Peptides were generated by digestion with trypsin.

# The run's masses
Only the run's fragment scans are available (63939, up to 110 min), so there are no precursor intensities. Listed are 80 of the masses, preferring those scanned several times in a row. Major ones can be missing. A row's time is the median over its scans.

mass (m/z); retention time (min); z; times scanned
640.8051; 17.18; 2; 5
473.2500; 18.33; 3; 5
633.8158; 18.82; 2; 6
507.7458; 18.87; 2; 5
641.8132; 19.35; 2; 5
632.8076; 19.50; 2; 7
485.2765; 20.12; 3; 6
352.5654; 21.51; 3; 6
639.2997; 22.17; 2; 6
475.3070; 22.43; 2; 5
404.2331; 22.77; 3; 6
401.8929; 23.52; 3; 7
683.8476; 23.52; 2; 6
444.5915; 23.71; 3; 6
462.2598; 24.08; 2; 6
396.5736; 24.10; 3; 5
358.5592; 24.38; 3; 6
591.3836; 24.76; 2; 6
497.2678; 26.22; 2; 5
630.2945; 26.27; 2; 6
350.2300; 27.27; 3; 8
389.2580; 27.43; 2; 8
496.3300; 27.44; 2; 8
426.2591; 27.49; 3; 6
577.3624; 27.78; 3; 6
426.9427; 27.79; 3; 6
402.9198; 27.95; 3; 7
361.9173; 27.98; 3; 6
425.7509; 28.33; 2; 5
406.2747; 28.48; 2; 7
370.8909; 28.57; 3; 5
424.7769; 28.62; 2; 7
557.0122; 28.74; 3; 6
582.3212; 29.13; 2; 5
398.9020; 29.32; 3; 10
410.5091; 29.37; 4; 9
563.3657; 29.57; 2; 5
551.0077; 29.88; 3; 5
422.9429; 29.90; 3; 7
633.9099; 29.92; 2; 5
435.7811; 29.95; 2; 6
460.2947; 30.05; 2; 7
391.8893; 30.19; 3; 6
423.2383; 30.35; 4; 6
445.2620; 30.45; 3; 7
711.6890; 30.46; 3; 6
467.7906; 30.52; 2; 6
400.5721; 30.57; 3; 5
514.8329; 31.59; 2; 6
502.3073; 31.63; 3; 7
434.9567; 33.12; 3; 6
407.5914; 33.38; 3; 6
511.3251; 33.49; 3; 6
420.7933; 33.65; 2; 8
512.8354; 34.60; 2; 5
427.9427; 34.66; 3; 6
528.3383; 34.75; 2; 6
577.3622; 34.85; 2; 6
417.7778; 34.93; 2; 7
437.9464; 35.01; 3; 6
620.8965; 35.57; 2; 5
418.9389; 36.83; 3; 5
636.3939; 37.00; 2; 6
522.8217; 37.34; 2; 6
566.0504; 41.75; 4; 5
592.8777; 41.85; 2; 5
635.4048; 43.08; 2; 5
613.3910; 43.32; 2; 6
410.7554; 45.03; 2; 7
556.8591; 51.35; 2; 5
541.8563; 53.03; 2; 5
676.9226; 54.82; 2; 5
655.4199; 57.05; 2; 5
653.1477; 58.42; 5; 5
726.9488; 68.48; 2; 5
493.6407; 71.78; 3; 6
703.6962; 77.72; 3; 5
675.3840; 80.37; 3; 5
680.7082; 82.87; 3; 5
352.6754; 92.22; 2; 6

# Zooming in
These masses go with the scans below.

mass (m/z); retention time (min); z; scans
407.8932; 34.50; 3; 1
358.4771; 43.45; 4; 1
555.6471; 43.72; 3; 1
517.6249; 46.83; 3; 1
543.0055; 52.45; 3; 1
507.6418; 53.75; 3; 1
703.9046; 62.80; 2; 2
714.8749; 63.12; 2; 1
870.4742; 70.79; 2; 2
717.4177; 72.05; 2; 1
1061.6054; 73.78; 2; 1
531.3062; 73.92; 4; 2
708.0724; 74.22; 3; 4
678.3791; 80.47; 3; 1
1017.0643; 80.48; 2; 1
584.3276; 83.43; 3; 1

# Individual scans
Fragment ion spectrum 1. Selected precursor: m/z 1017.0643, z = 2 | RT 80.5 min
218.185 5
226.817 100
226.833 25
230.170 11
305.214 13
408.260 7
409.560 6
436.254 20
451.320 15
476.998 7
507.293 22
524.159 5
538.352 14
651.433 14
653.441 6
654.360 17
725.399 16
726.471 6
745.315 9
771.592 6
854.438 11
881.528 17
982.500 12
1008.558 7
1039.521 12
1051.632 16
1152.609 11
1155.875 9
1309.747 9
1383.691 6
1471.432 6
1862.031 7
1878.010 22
Call: [+304.2071]-MAFAEQGITELSK[+304.2071] (high)
Peak labels: y1 +K[+304.2071] (451.32) | y2 +S (538.35) | y3 +L (651.43) | y5 +TE (881.53) | y7 +GI (1051.63) | b1 +[+304.2071]-M (436.25) | b2 +A (507.29) | b3 +F (654.36) | b4 +A (725.40) | b5 +E (854.44) | b6 +Q (982.50) | b7 +G (1039.52) | b8 +I (1152.61) | a1 (408.26) | prec-NH3(2+) (1008.56) | tag ion (305.21)

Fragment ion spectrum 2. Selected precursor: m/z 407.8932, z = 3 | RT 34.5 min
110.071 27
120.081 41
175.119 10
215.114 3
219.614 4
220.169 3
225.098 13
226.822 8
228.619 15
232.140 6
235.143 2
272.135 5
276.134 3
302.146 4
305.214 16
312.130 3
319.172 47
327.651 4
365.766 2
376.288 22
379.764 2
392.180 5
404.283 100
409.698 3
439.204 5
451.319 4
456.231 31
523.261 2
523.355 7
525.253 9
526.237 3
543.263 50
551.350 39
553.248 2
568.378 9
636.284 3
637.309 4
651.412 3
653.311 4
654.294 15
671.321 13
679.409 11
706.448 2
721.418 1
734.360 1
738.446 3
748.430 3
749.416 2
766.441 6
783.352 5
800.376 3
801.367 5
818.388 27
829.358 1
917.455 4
Call: [+304.2071]-VFQSHSGR (high)
Peak labels: y1 +R (175.12) | y2 +G (232.14) | y3 +S (319.17) | y4 +H (456.23) | y4(2+) (228.62) | y5 +S (543.26) | y5(2+) (272.14) | y6 +Q (671.32) | y7 +F (818.39) | y7(2+) (409.70) | b1 +[+304.2071]-V (404.28) | b2 +F (551.35) | b3 +Q (679.41) | b4 +S (766.44) | y2-NH3 (215.11) | y3-NH3 (302.15) | y4-NH3 (439.20) | y4-H2O(2+) (219.61) | y5-H2O (525.25) | y5-NH3 (526.24) | y6-H2O (653.31) | y6-NH3 (654.29) | y6-NH3(2+) (327.65) | y7-H2O (800.38) | y7-NH3 (801.37) | b4-H2O (748.43) | b4-NH3 (749.42) | a1 (376.29) | a2 (523.36) | a3 (651.41) | a4 (738.45) | int(SH) (225.10) | int(FQ) (276.13) | int(SHS) (312.13) | imm H (110.07) | imm F (120.08) | tag ion (305.21)

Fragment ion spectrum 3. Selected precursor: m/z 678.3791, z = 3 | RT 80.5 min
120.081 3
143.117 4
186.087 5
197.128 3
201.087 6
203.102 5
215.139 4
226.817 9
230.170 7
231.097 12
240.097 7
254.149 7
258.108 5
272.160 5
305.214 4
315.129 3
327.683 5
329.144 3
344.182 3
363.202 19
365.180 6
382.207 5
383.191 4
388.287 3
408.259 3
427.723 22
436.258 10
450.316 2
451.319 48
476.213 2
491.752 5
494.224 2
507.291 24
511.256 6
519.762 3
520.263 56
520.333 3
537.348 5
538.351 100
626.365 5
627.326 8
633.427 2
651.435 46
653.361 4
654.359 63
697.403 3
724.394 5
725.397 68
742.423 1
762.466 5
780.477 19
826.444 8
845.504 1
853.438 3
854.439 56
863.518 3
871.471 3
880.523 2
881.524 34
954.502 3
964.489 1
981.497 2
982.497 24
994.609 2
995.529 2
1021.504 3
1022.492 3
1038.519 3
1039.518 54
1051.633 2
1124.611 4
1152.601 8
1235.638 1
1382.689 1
Same neutral mass as scan 1, in a different charge state and at about the same time. Shared peaks include scan 1's b6, b7, b8, y1, y2, y3, y5 and y7.
Call: [+304.2071]-MAFAEQGITELSK[+304.2071] (high)
Peak labels: y1 +K[+304.2071] (451.32) | y2 +S (538.35) | y3 +L (651.44) | y4 +E (780.48) | y5 +T (881.52) | y6 +I (994.61) | y7 +G (1051.63) | b1 +[+304.2071]-M (436.26) | b2 +A (507.29) | b3 +F (654.36) | b4 +A (725.40) | b5 +E (854.44) | b6 +Q (982.50) | b7 +G (1039.52) | b8 +I (1152.60) | b10 +TE (1382.69) | y3-H2O (633.43) | y4-H2O (762.47) | y5-H2O (863.52) | b6-H2O (964.49) | b7-H2O (1021.50) | b7-NH3 (1022.49) | b9-H2O (1235.64) | a1 (408.26) | a3 (626.37) | a4 (697.40) | a5 (826.44) | a6 (954.50) | a8 (1124.61) | int(QG) (186.09) | int(IT-H2O) (197.13) | int(AE) (201.09) | int(TE-CO) (203.10) | int(IT) (215.14) | int(TE) (231.10) | int(EQ-H2O) (240.10) | int(GIT-H2O) (254.15) | int(EQ) (258.11) | int(GIT) (272.16) | int(EQG) (315.13) | int(AEQ) (329.14) | int(ITE) (344.18) | int(FAEQ) (476.21) | imm F (120.08) | tag ion (305.21)

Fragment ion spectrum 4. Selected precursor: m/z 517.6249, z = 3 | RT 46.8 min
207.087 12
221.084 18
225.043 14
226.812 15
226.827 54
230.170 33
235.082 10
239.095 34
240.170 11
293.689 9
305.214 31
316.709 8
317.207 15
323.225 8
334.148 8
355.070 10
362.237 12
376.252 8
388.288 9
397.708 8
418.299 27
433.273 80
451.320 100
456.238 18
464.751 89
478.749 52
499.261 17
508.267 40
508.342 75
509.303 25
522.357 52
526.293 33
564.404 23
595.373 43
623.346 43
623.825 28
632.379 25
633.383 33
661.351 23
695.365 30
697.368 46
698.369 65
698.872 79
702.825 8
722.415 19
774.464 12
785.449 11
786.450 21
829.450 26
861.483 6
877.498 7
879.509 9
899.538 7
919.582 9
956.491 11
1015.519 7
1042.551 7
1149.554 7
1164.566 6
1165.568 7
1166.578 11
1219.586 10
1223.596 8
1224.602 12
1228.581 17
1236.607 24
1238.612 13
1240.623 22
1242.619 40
Call: unassigned

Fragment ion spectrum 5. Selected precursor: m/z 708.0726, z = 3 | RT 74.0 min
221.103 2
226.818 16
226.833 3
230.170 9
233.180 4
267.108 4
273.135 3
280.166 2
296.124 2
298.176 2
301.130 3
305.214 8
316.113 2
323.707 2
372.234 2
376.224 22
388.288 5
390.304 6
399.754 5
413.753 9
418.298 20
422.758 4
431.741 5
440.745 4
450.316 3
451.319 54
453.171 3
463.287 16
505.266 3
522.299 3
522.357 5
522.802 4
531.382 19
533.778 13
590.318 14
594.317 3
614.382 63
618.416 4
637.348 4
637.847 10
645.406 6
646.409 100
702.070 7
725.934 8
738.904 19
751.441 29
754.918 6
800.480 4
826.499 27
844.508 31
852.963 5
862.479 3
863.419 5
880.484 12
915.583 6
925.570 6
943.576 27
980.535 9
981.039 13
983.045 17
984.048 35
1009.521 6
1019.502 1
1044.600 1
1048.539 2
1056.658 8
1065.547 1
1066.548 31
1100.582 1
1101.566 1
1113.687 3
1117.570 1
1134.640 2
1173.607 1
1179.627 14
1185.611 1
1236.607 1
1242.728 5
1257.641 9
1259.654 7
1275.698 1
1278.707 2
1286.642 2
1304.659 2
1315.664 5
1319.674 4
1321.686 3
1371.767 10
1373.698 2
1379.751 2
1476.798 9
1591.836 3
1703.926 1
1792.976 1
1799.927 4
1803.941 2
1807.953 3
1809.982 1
Call: [+304.2071]-LLDPTVIGEEHYK[+304.2071] (high)
Peak labels: y1 +K[+304.2071] (451.32) | y2 +Y (614.38) | y3 +H (751.44) | y3(2+) (376.22) | y4 +E (880.48) | y4(2+) (440.75) | y5 +E (1009.52) | y5(2+) (505.27) | y6 +G (1066.55) | y6(2+) (533.78) | y7 +I (1179.63) | y7(2+) (590.32) | y8 +V (1278.71) | y9 +T (1379.75) | y10 +P (1476.80) | y10(2+) (738.90) | y11 +D (1591.84) | y12(2+) +L (852.96) | b1 +[+304.2071]-L (418.30) | b2 +L (531.38) | b3 +D (646.41) | b5 +PT (844.51) | b6 +V (943.58) | b7 +I (1056.66) | b8 +G (1113.69) | b9 +E (1242.73) | b10 +E (1371.77) | b11(2+) +H (754.92) | y4-H2O (862.48) | y4-H2O(2+) (431.74) | y6-H2O (1048.54) | b5-H2O (826.50) | b6-H2O (925.57) | a1 (390.30) | a3 (618.42) | a6 (915.58) | prec-H2O(3+) (702.07) | int(EH) (267.11) | int(HY-CO) (273.14) | int(PTV-H2O) (280.17) | int(PTV) (298.18) | int(HY) (301.13) | int(GEE) (316.11) | int(GEEH) (453.17) | tag ion (305.21)

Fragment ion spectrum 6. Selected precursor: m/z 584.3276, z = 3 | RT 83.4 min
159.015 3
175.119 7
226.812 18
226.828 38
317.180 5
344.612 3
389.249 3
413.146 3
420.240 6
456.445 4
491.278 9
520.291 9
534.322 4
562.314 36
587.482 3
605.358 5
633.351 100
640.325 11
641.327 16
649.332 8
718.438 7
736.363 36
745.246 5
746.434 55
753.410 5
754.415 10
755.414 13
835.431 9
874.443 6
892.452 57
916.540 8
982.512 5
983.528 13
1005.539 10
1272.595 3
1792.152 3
Call: [+304.2071]-DAAALLGVSEMTIR (high)
Peak labels: y1 +R (175.12) | y3 +TI (389.25) | y4 +M (520.29) | y5 +E (649.33) | y6 +S (736.36) | y7 +V (835.43) | y8 +G (892.45) | y9 +L (1005.54) | b1 +[+304.2071]-D (420.24) | b2 +A (491.28) | b3 +A (562.31) | b4 +A (633.35) | b5 +L (746.43) | b7 +LG (916.54) | y8-H2O (874.44) | a3 (534.32) | a4 (605.36) | a5 (718.44)

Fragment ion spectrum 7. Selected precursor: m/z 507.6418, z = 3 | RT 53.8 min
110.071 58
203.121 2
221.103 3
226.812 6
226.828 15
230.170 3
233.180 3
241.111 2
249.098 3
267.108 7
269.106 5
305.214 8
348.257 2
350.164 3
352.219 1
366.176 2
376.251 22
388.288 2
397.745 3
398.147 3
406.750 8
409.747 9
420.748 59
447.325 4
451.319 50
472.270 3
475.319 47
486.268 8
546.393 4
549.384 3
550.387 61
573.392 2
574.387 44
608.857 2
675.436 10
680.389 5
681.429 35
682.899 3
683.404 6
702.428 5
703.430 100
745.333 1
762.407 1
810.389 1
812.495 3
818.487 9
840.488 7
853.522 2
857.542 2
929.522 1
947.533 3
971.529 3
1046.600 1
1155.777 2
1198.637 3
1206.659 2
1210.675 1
Call: [+304.2071]-AVVEHMVK[+304.2071] (high)
Peak labels: y1 +K[+304.2071] (451.32) | y2 +V (550.39) | y3 +M (681.43) | y4 +H (818.49) | y4(2+) (409.75) | y5 +E (947.53) | y6 +V (1046.60) | b1 +[+304.2071]-A (376.25) | b2 +V (475.32) | b3 +V (574.39) | b4 +E (703.43) | b5 +H (840.49) | b5(2+) (420.75) | b6 +M (971.53) | b6(2+) (486.27) | y5-H2O (929.52) | a1 (348.26) | a2 (447.33) | a3 (546.39) | a4 (675.44) | a5 (812.50) | int(HM-CO) (241.11) | int(EH-H2O) (249.10) | int(EH) (267.11) | int(HM) (269.11) | int(VEH) (366.18) | int(EHM) (398.15) | imm H (110.07) | tag ion (305.21)

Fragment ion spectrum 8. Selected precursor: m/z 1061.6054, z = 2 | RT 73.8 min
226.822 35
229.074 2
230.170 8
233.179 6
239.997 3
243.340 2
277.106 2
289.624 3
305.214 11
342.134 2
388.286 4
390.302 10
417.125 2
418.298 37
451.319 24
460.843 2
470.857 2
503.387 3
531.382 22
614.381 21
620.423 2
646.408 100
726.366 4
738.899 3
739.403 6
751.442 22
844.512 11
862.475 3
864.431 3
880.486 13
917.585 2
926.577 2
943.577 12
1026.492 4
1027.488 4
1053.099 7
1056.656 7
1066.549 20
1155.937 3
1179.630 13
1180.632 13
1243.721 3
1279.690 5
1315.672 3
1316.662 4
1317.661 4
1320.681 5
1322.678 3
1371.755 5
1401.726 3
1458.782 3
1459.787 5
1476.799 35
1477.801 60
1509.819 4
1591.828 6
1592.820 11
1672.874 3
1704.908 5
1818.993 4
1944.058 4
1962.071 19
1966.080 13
The same neutral mass as scan 5, in a different charge state and at about the same time. The peaks in common include scan 5's y2, y3, y4, y6, y7, y10, y10(2+) and y11.
Call: [+304.2071]-LLDPTVIGEEHYK[+304.2071] (high)
Peak labels: y1 +K[+304.2071] (451.32) | y2 +Y (614.38) | y3 +H (751.44) | y4 +E (880.49) | y6 +GE (1066.55) | y7 +I (1179.63) | y10 +PTV (1476.80) | y10(2+) (738.90) | y11 +D (1591.83) | y12 +L (1704.91) | b1 +[+304.2071]-L (418.30) | b2 +L (531.38) | b3 +D (646.41) | b5 +PT (844.51) | b6 +V (943.58) | b7 +I (1056.66) | b10 +GEE (1371.76) | y4-H2O (862.48) | y10-H2O (1458.78) | a1 (390.30) | a2 (503.39) | prec-NH3(2+) (1053.10) | tag ion (305.21) | y7 M+1 (1180.63) | y10 M+1 (1477.80) | y11 M+1 (1592.82)

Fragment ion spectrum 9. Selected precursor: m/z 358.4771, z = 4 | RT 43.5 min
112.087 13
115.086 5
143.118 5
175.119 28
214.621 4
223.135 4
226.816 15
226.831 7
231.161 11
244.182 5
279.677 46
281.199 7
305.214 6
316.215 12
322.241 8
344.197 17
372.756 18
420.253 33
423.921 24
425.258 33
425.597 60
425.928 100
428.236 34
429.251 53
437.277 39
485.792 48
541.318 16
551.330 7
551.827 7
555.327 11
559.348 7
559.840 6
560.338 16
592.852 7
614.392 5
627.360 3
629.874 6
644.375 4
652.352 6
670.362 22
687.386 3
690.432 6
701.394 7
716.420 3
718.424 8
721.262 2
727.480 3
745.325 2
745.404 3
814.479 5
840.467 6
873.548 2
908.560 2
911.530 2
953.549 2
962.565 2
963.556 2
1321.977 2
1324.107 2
Call: [+304.2071]-RLGIEINRR (high)
Peak labels: y1 +R (175.12) | y3(2+) +NR (223.14) | y4(2+) +I (279.68) | y5 +E (687.39) | y5(2+) (344.20) | y7(2+) +GI (429.25) | y8(2+) +L (485.79) | b1(2+) +[+304.2071]-R (231.16) | b3(2+) +LG (316.22) | b4(2+) +I (372.76) | b5 +E (873.55) | b5(2+) (437.28) | y3-NH3 (428.24) | y3-NH3(2+) (214.62) | y4-NH3 (541.32) | y5-NH3 (670.36) | y7-NH3 (840.47) | y8-NH3 (953.55) | b3-NH3 (614.39) | b4-NH3 (727.48) | imm R-NH3 (112.09) | tag ion (305.21)

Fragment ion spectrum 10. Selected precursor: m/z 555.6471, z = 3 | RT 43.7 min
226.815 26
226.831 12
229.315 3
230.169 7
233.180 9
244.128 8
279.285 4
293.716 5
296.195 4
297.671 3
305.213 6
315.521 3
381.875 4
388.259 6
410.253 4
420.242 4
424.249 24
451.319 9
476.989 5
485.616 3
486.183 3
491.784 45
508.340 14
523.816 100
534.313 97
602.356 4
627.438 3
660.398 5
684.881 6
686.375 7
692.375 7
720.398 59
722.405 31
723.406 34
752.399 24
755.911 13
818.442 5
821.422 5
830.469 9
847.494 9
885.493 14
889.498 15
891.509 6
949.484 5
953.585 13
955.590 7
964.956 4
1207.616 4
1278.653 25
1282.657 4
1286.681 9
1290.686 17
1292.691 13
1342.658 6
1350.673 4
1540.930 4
Call: [+304.2071]-TGRLDYM[+15.9949]GK[+304.2071] (fairly high)
Peak labels: y1 +K[+304.2071] (451.32) | y2 +G (508.34) | y4 +YM[+15.9949] (818.44) | b5 (847.49) | b5(2+) (424.25) | b3-NH3 (602.36) | b5-NH3 (830.47) | prec-CH4SO(3+) (534.31) | tag ion (305.21)

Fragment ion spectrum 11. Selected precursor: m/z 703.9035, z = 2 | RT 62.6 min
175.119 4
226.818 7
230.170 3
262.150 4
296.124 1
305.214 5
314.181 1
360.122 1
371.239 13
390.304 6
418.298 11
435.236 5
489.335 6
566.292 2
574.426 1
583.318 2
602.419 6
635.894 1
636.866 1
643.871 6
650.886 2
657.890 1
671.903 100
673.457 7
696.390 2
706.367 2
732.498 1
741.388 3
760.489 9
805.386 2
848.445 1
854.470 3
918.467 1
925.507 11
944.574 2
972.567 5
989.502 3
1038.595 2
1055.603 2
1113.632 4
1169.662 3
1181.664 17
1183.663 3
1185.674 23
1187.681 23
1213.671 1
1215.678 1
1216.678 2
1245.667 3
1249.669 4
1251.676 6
Call: [+304.2071]-IALASPDM[+15.9949]IR (high)
Peak labels: y1 +R (175.12) | y3 +M[+15.9949]I (435.24) | y7 (805.39) | y8 +L (918.47) | y9 +A (989.50) | b1 +[+304.2071]-I (418.30) | b2 +A (489.34) | b3 +L (602.42) | b4 +A (673.46) | b5 +S (760.49) | b7 +PD (972.57) | y3-CH4SO (371.24) | y5-CH4SO (583.32) | y7-CH4SO (741.39) | y8-CH4SO (854.47) | y9-CH4SO (925.51) | b8-CH4SO (1055.60) | a1 (390.30) | a3 (574.43) | a5 (732.50) | a7 (944.57) | prec-CH4SO(2+) (671.90) | tag ion (305.21)

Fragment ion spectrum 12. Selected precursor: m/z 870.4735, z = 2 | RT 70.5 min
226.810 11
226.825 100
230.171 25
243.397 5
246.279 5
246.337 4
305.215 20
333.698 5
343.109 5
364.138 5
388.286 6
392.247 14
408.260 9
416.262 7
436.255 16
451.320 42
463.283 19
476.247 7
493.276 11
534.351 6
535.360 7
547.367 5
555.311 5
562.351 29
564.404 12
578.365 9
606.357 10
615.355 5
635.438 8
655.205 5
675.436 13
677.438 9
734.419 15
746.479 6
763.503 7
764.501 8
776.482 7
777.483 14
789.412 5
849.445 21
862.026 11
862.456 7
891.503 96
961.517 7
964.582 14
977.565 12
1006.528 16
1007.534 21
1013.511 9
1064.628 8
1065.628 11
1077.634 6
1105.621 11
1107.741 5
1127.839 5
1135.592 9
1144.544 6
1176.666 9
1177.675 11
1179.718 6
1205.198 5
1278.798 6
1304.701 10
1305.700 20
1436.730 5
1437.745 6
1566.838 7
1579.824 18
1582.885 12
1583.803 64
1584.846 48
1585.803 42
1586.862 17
Call: [+304.2071]-MGLQN[+0.9840]YLQAQIR (high)
Peak labels: y3 +QIR (416.26) | y5 +QA (615.36) | y7 +YL (891.50) | y8 +N[+0.9840] (1006.53) | y11 +GLQ (1304.70) | b1 +[+304.2071]-M (436.26) | b2 +G (493.28) | b3 +L (606.36) | b4 +Q (734.42) | b5 +N[+0.9840] (849.45) | a1 (408.26) | a3 (578.37) | int(YLQA) (476.25) | tag ion (305.22)

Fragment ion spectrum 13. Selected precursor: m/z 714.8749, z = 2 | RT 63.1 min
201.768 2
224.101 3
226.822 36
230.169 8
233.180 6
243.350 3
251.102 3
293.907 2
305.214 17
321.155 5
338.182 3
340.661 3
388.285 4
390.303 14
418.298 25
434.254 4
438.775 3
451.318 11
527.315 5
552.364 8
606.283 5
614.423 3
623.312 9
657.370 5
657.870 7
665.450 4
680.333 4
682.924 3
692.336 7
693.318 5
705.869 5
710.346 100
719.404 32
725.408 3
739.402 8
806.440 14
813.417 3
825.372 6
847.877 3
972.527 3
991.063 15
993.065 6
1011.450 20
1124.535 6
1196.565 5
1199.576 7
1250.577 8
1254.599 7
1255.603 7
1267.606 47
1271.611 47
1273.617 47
Call: [+304.2071]-IWDSPTSYR (high)
Peak labels: y2 +YR (338.18) | y5 +PTS (623.31) | y6 +S (710.35) | y7 +D (825.37) | y8 +W (1011.45) | b1 +[+304.2071]-I (418.30) | b3 +WD (719.40) | b4 +S (806.44) | y2-NH3 (321.16) | y5-NH3 (606.28) | y6-H2O (692.34) | y6-NH3 (693.32) | a1 (390.30) | prec-H2O(2+) (705.87) | int(SY) (251.10) | tag ion (305.21)

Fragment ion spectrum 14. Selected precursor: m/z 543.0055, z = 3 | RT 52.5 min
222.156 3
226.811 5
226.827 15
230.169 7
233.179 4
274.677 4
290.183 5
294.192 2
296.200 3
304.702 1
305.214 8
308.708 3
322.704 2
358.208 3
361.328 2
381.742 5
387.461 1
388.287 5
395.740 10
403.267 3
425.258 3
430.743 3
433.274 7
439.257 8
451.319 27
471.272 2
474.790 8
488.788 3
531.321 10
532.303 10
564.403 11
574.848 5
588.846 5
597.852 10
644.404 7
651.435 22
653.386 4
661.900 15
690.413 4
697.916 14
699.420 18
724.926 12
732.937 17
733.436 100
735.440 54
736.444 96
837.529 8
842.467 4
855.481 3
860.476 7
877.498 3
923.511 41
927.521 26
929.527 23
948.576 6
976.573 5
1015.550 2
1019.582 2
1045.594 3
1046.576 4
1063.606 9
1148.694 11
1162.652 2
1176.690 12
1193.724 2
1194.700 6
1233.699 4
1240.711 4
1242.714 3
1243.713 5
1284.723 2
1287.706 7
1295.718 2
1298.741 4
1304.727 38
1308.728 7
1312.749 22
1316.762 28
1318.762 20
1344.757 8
Call: [+304.2071]-SRIESVSLK[+304.2071] (high)
Peak labels: y1 +K[+304.2071] (451.32) | y2 +L (564.40) | y3 +S (651.44) | y5 +SV (837.53) | b2(2+) +[+304.2071]-SR (274.68) | b4(2+) +IE (395.74) | b5 +S (877.50) | b5(2+) (439.26) | b6 +V (976.57) | b6(2+) (488.79) | b7 +S (1063.61) | b7(2+) (532.30) | b8 +L (1176.69) | b8(2+) (588.85) | y6-H2O (948.58) | y6-H2O(2+) (474.79) | b2-NH3 (531.32) | b3-NH3 (644.40) | b3-NH3(2+) (322.70) | b5-NH3 (860.48) | b5-NH3(2+) (430.74) | b7-H2O (1045.59) | b7-NH3 (1046.58) | a8 (1148.69) | tag ion (305.21)

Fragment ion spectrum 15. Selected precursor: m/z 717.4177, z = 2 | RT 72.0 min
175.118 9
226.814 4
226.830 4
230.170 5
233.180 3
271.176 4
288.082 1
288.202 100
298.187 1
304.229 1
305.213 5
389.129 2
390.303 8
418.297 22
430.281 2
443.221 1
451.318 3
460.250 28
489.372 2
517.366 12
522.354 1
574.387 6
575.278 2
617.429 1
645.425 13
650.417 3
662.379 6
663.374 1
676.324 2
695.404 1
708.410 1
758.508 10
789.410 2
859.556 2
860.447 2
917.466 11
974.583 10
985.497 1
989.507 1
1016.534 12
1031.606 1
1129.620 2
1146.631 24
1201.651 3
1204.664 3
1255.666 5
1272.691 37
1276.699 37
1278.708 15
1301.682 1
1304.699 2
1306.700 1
Call: [+304.2071]-LVGALTDGDIR (high)
Peak labels: y1 +R (175.12) | y2 +I (288.20) | y4 +GD (460.25) | y5 +D (575.28) | y6 +T (676.32) | y7 +L (789.41) | y8 +A (860.45) | y9 +G (917.47) | y10 +V (1016.53) | b1 +[+304.2071]-L (418.30) | b2 +V (517.37) | b3 +G (574.39) | b4 +A (645.43) | b5 +L (758.51) | b6 +T (859.56) | b7 +D (974.58) | b8 +G (1031.61) | b9 +D (1146.63) | y2-NH3 (271.18) | y4-NH3 (443.22) | a1 (390.30) | a2 (489.37) | a4 (617.43) | prec-H2O(2+) (708.41) | int(DGD) (288.08) | int(TDGD) (389.13) | tag ion (305.21)

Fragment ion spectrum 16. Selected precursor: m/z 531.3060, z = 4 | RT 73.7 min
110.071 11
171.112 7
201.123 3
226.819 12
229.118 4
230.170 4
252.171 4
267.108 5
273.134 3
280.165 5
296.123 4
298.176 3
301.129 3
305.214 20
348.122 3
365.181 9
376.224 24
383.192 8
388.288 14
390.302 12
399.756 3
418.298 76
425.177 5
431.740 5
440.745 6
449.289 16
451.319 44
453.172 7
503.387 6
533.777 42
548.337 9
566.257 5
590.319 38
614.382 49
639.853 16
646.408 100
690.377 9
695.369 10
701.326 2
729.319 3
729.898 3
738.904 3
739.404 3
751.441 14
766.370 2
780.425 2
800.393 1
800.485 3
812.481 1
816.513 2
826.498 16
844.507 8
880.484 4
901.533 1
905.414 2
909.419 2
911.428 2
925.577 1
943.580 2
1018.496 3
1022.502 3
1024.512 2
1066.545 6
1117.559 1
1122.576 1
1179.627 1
Same neutral mass as scan 5, at another charge and at about the same time. Shared peaks include that scan's y3(2+), y4, y4(2+), y6, y6(2+), y7, y7(2+) and y10(2+).
Call: [+304.2071]-LLDPTVIGEEHYK[+304.2071] (high)
Peak labels: y1 +K[+304.2071] (451.32) | y2 +Y (614.38) | y3 +H (751.44) | y3(2+) (376.22) | y4 +E (880.48) | y4(2+) (440.75) | y6 +GE (1066.55) | y6(2+) (533.78) | y7 +I (1179.63) | y7(2+) (590.32) | y8(2+) +V (639.85) | y9(2+) +T (690.38) | y10(2+) +P (738.90) | b1 +[+304.2071]-L (418.30) | b3 +LD (646.41) | b5 +PT (844.51) | b6 +V (943.58) | y4-H2O(2+) (431.74) | y10-H2O(2+) (729.90) | b5-H2O (826.50) | a1 (390.30) | a2 (503.39) | a5 (816.51) | int(IG) (171.11) | int(TV) (201.12) | int(LD) (229.12) | int(EH) (267.11) | int(HY-CO) (273.13) | int(PTV-H2O) (280.17) | int(PTV) (298.18) | int(HY) (301.13) | int(GEEH) (453.17) | imm H (110.07) | tag ion (305.21) | y10(2+) M+1 (739.40)

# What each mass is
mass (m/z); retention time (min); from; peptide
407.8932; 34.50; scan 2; [+304.2071]-VFQSHSGR
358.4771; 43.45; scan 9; [+304.2071]-RLGIEINRR
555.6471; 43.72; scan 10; [+304.2071]-TGRLDYM[+15.9949]GK[+304.2071]
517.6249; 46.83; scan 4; unassigned
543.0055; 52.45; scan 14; [+304.2071]-SRIESVSLK[+304.2071]
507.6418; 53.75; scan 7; [+304.2071]-AVVEHMVK[+304.2071]
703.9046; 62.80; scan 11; [+304.2071]-IALASPDM[+15.9949]IR
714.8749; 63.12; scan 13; [+304.2071]-IWDSPTSYR
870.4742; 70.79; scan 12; [+304.2071]-MGLQN[+0.9840]YLQAQIR
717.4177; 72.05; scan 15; [+304.2071]-LVGALTDGDIR
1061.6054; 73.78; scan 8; [+304.2071]-LLDPTVIGEEHYK[+304.2071]
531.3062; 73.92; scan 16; [+304.2071]-LLDPTVIGEEHYK[+304.2071]
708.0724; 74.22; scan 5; [+304.2071]-LLDPTVIGEEHYK[+304.2071]
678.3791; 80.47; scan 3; [+304.2071]-MAFAEQGITELSK[+304.2071]
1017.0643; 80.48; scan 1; [+304.2071]-MAFAEQGITELSK[+304.2071]
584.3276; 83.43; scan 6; [+304.2071]-DAAALLGVSEMTIR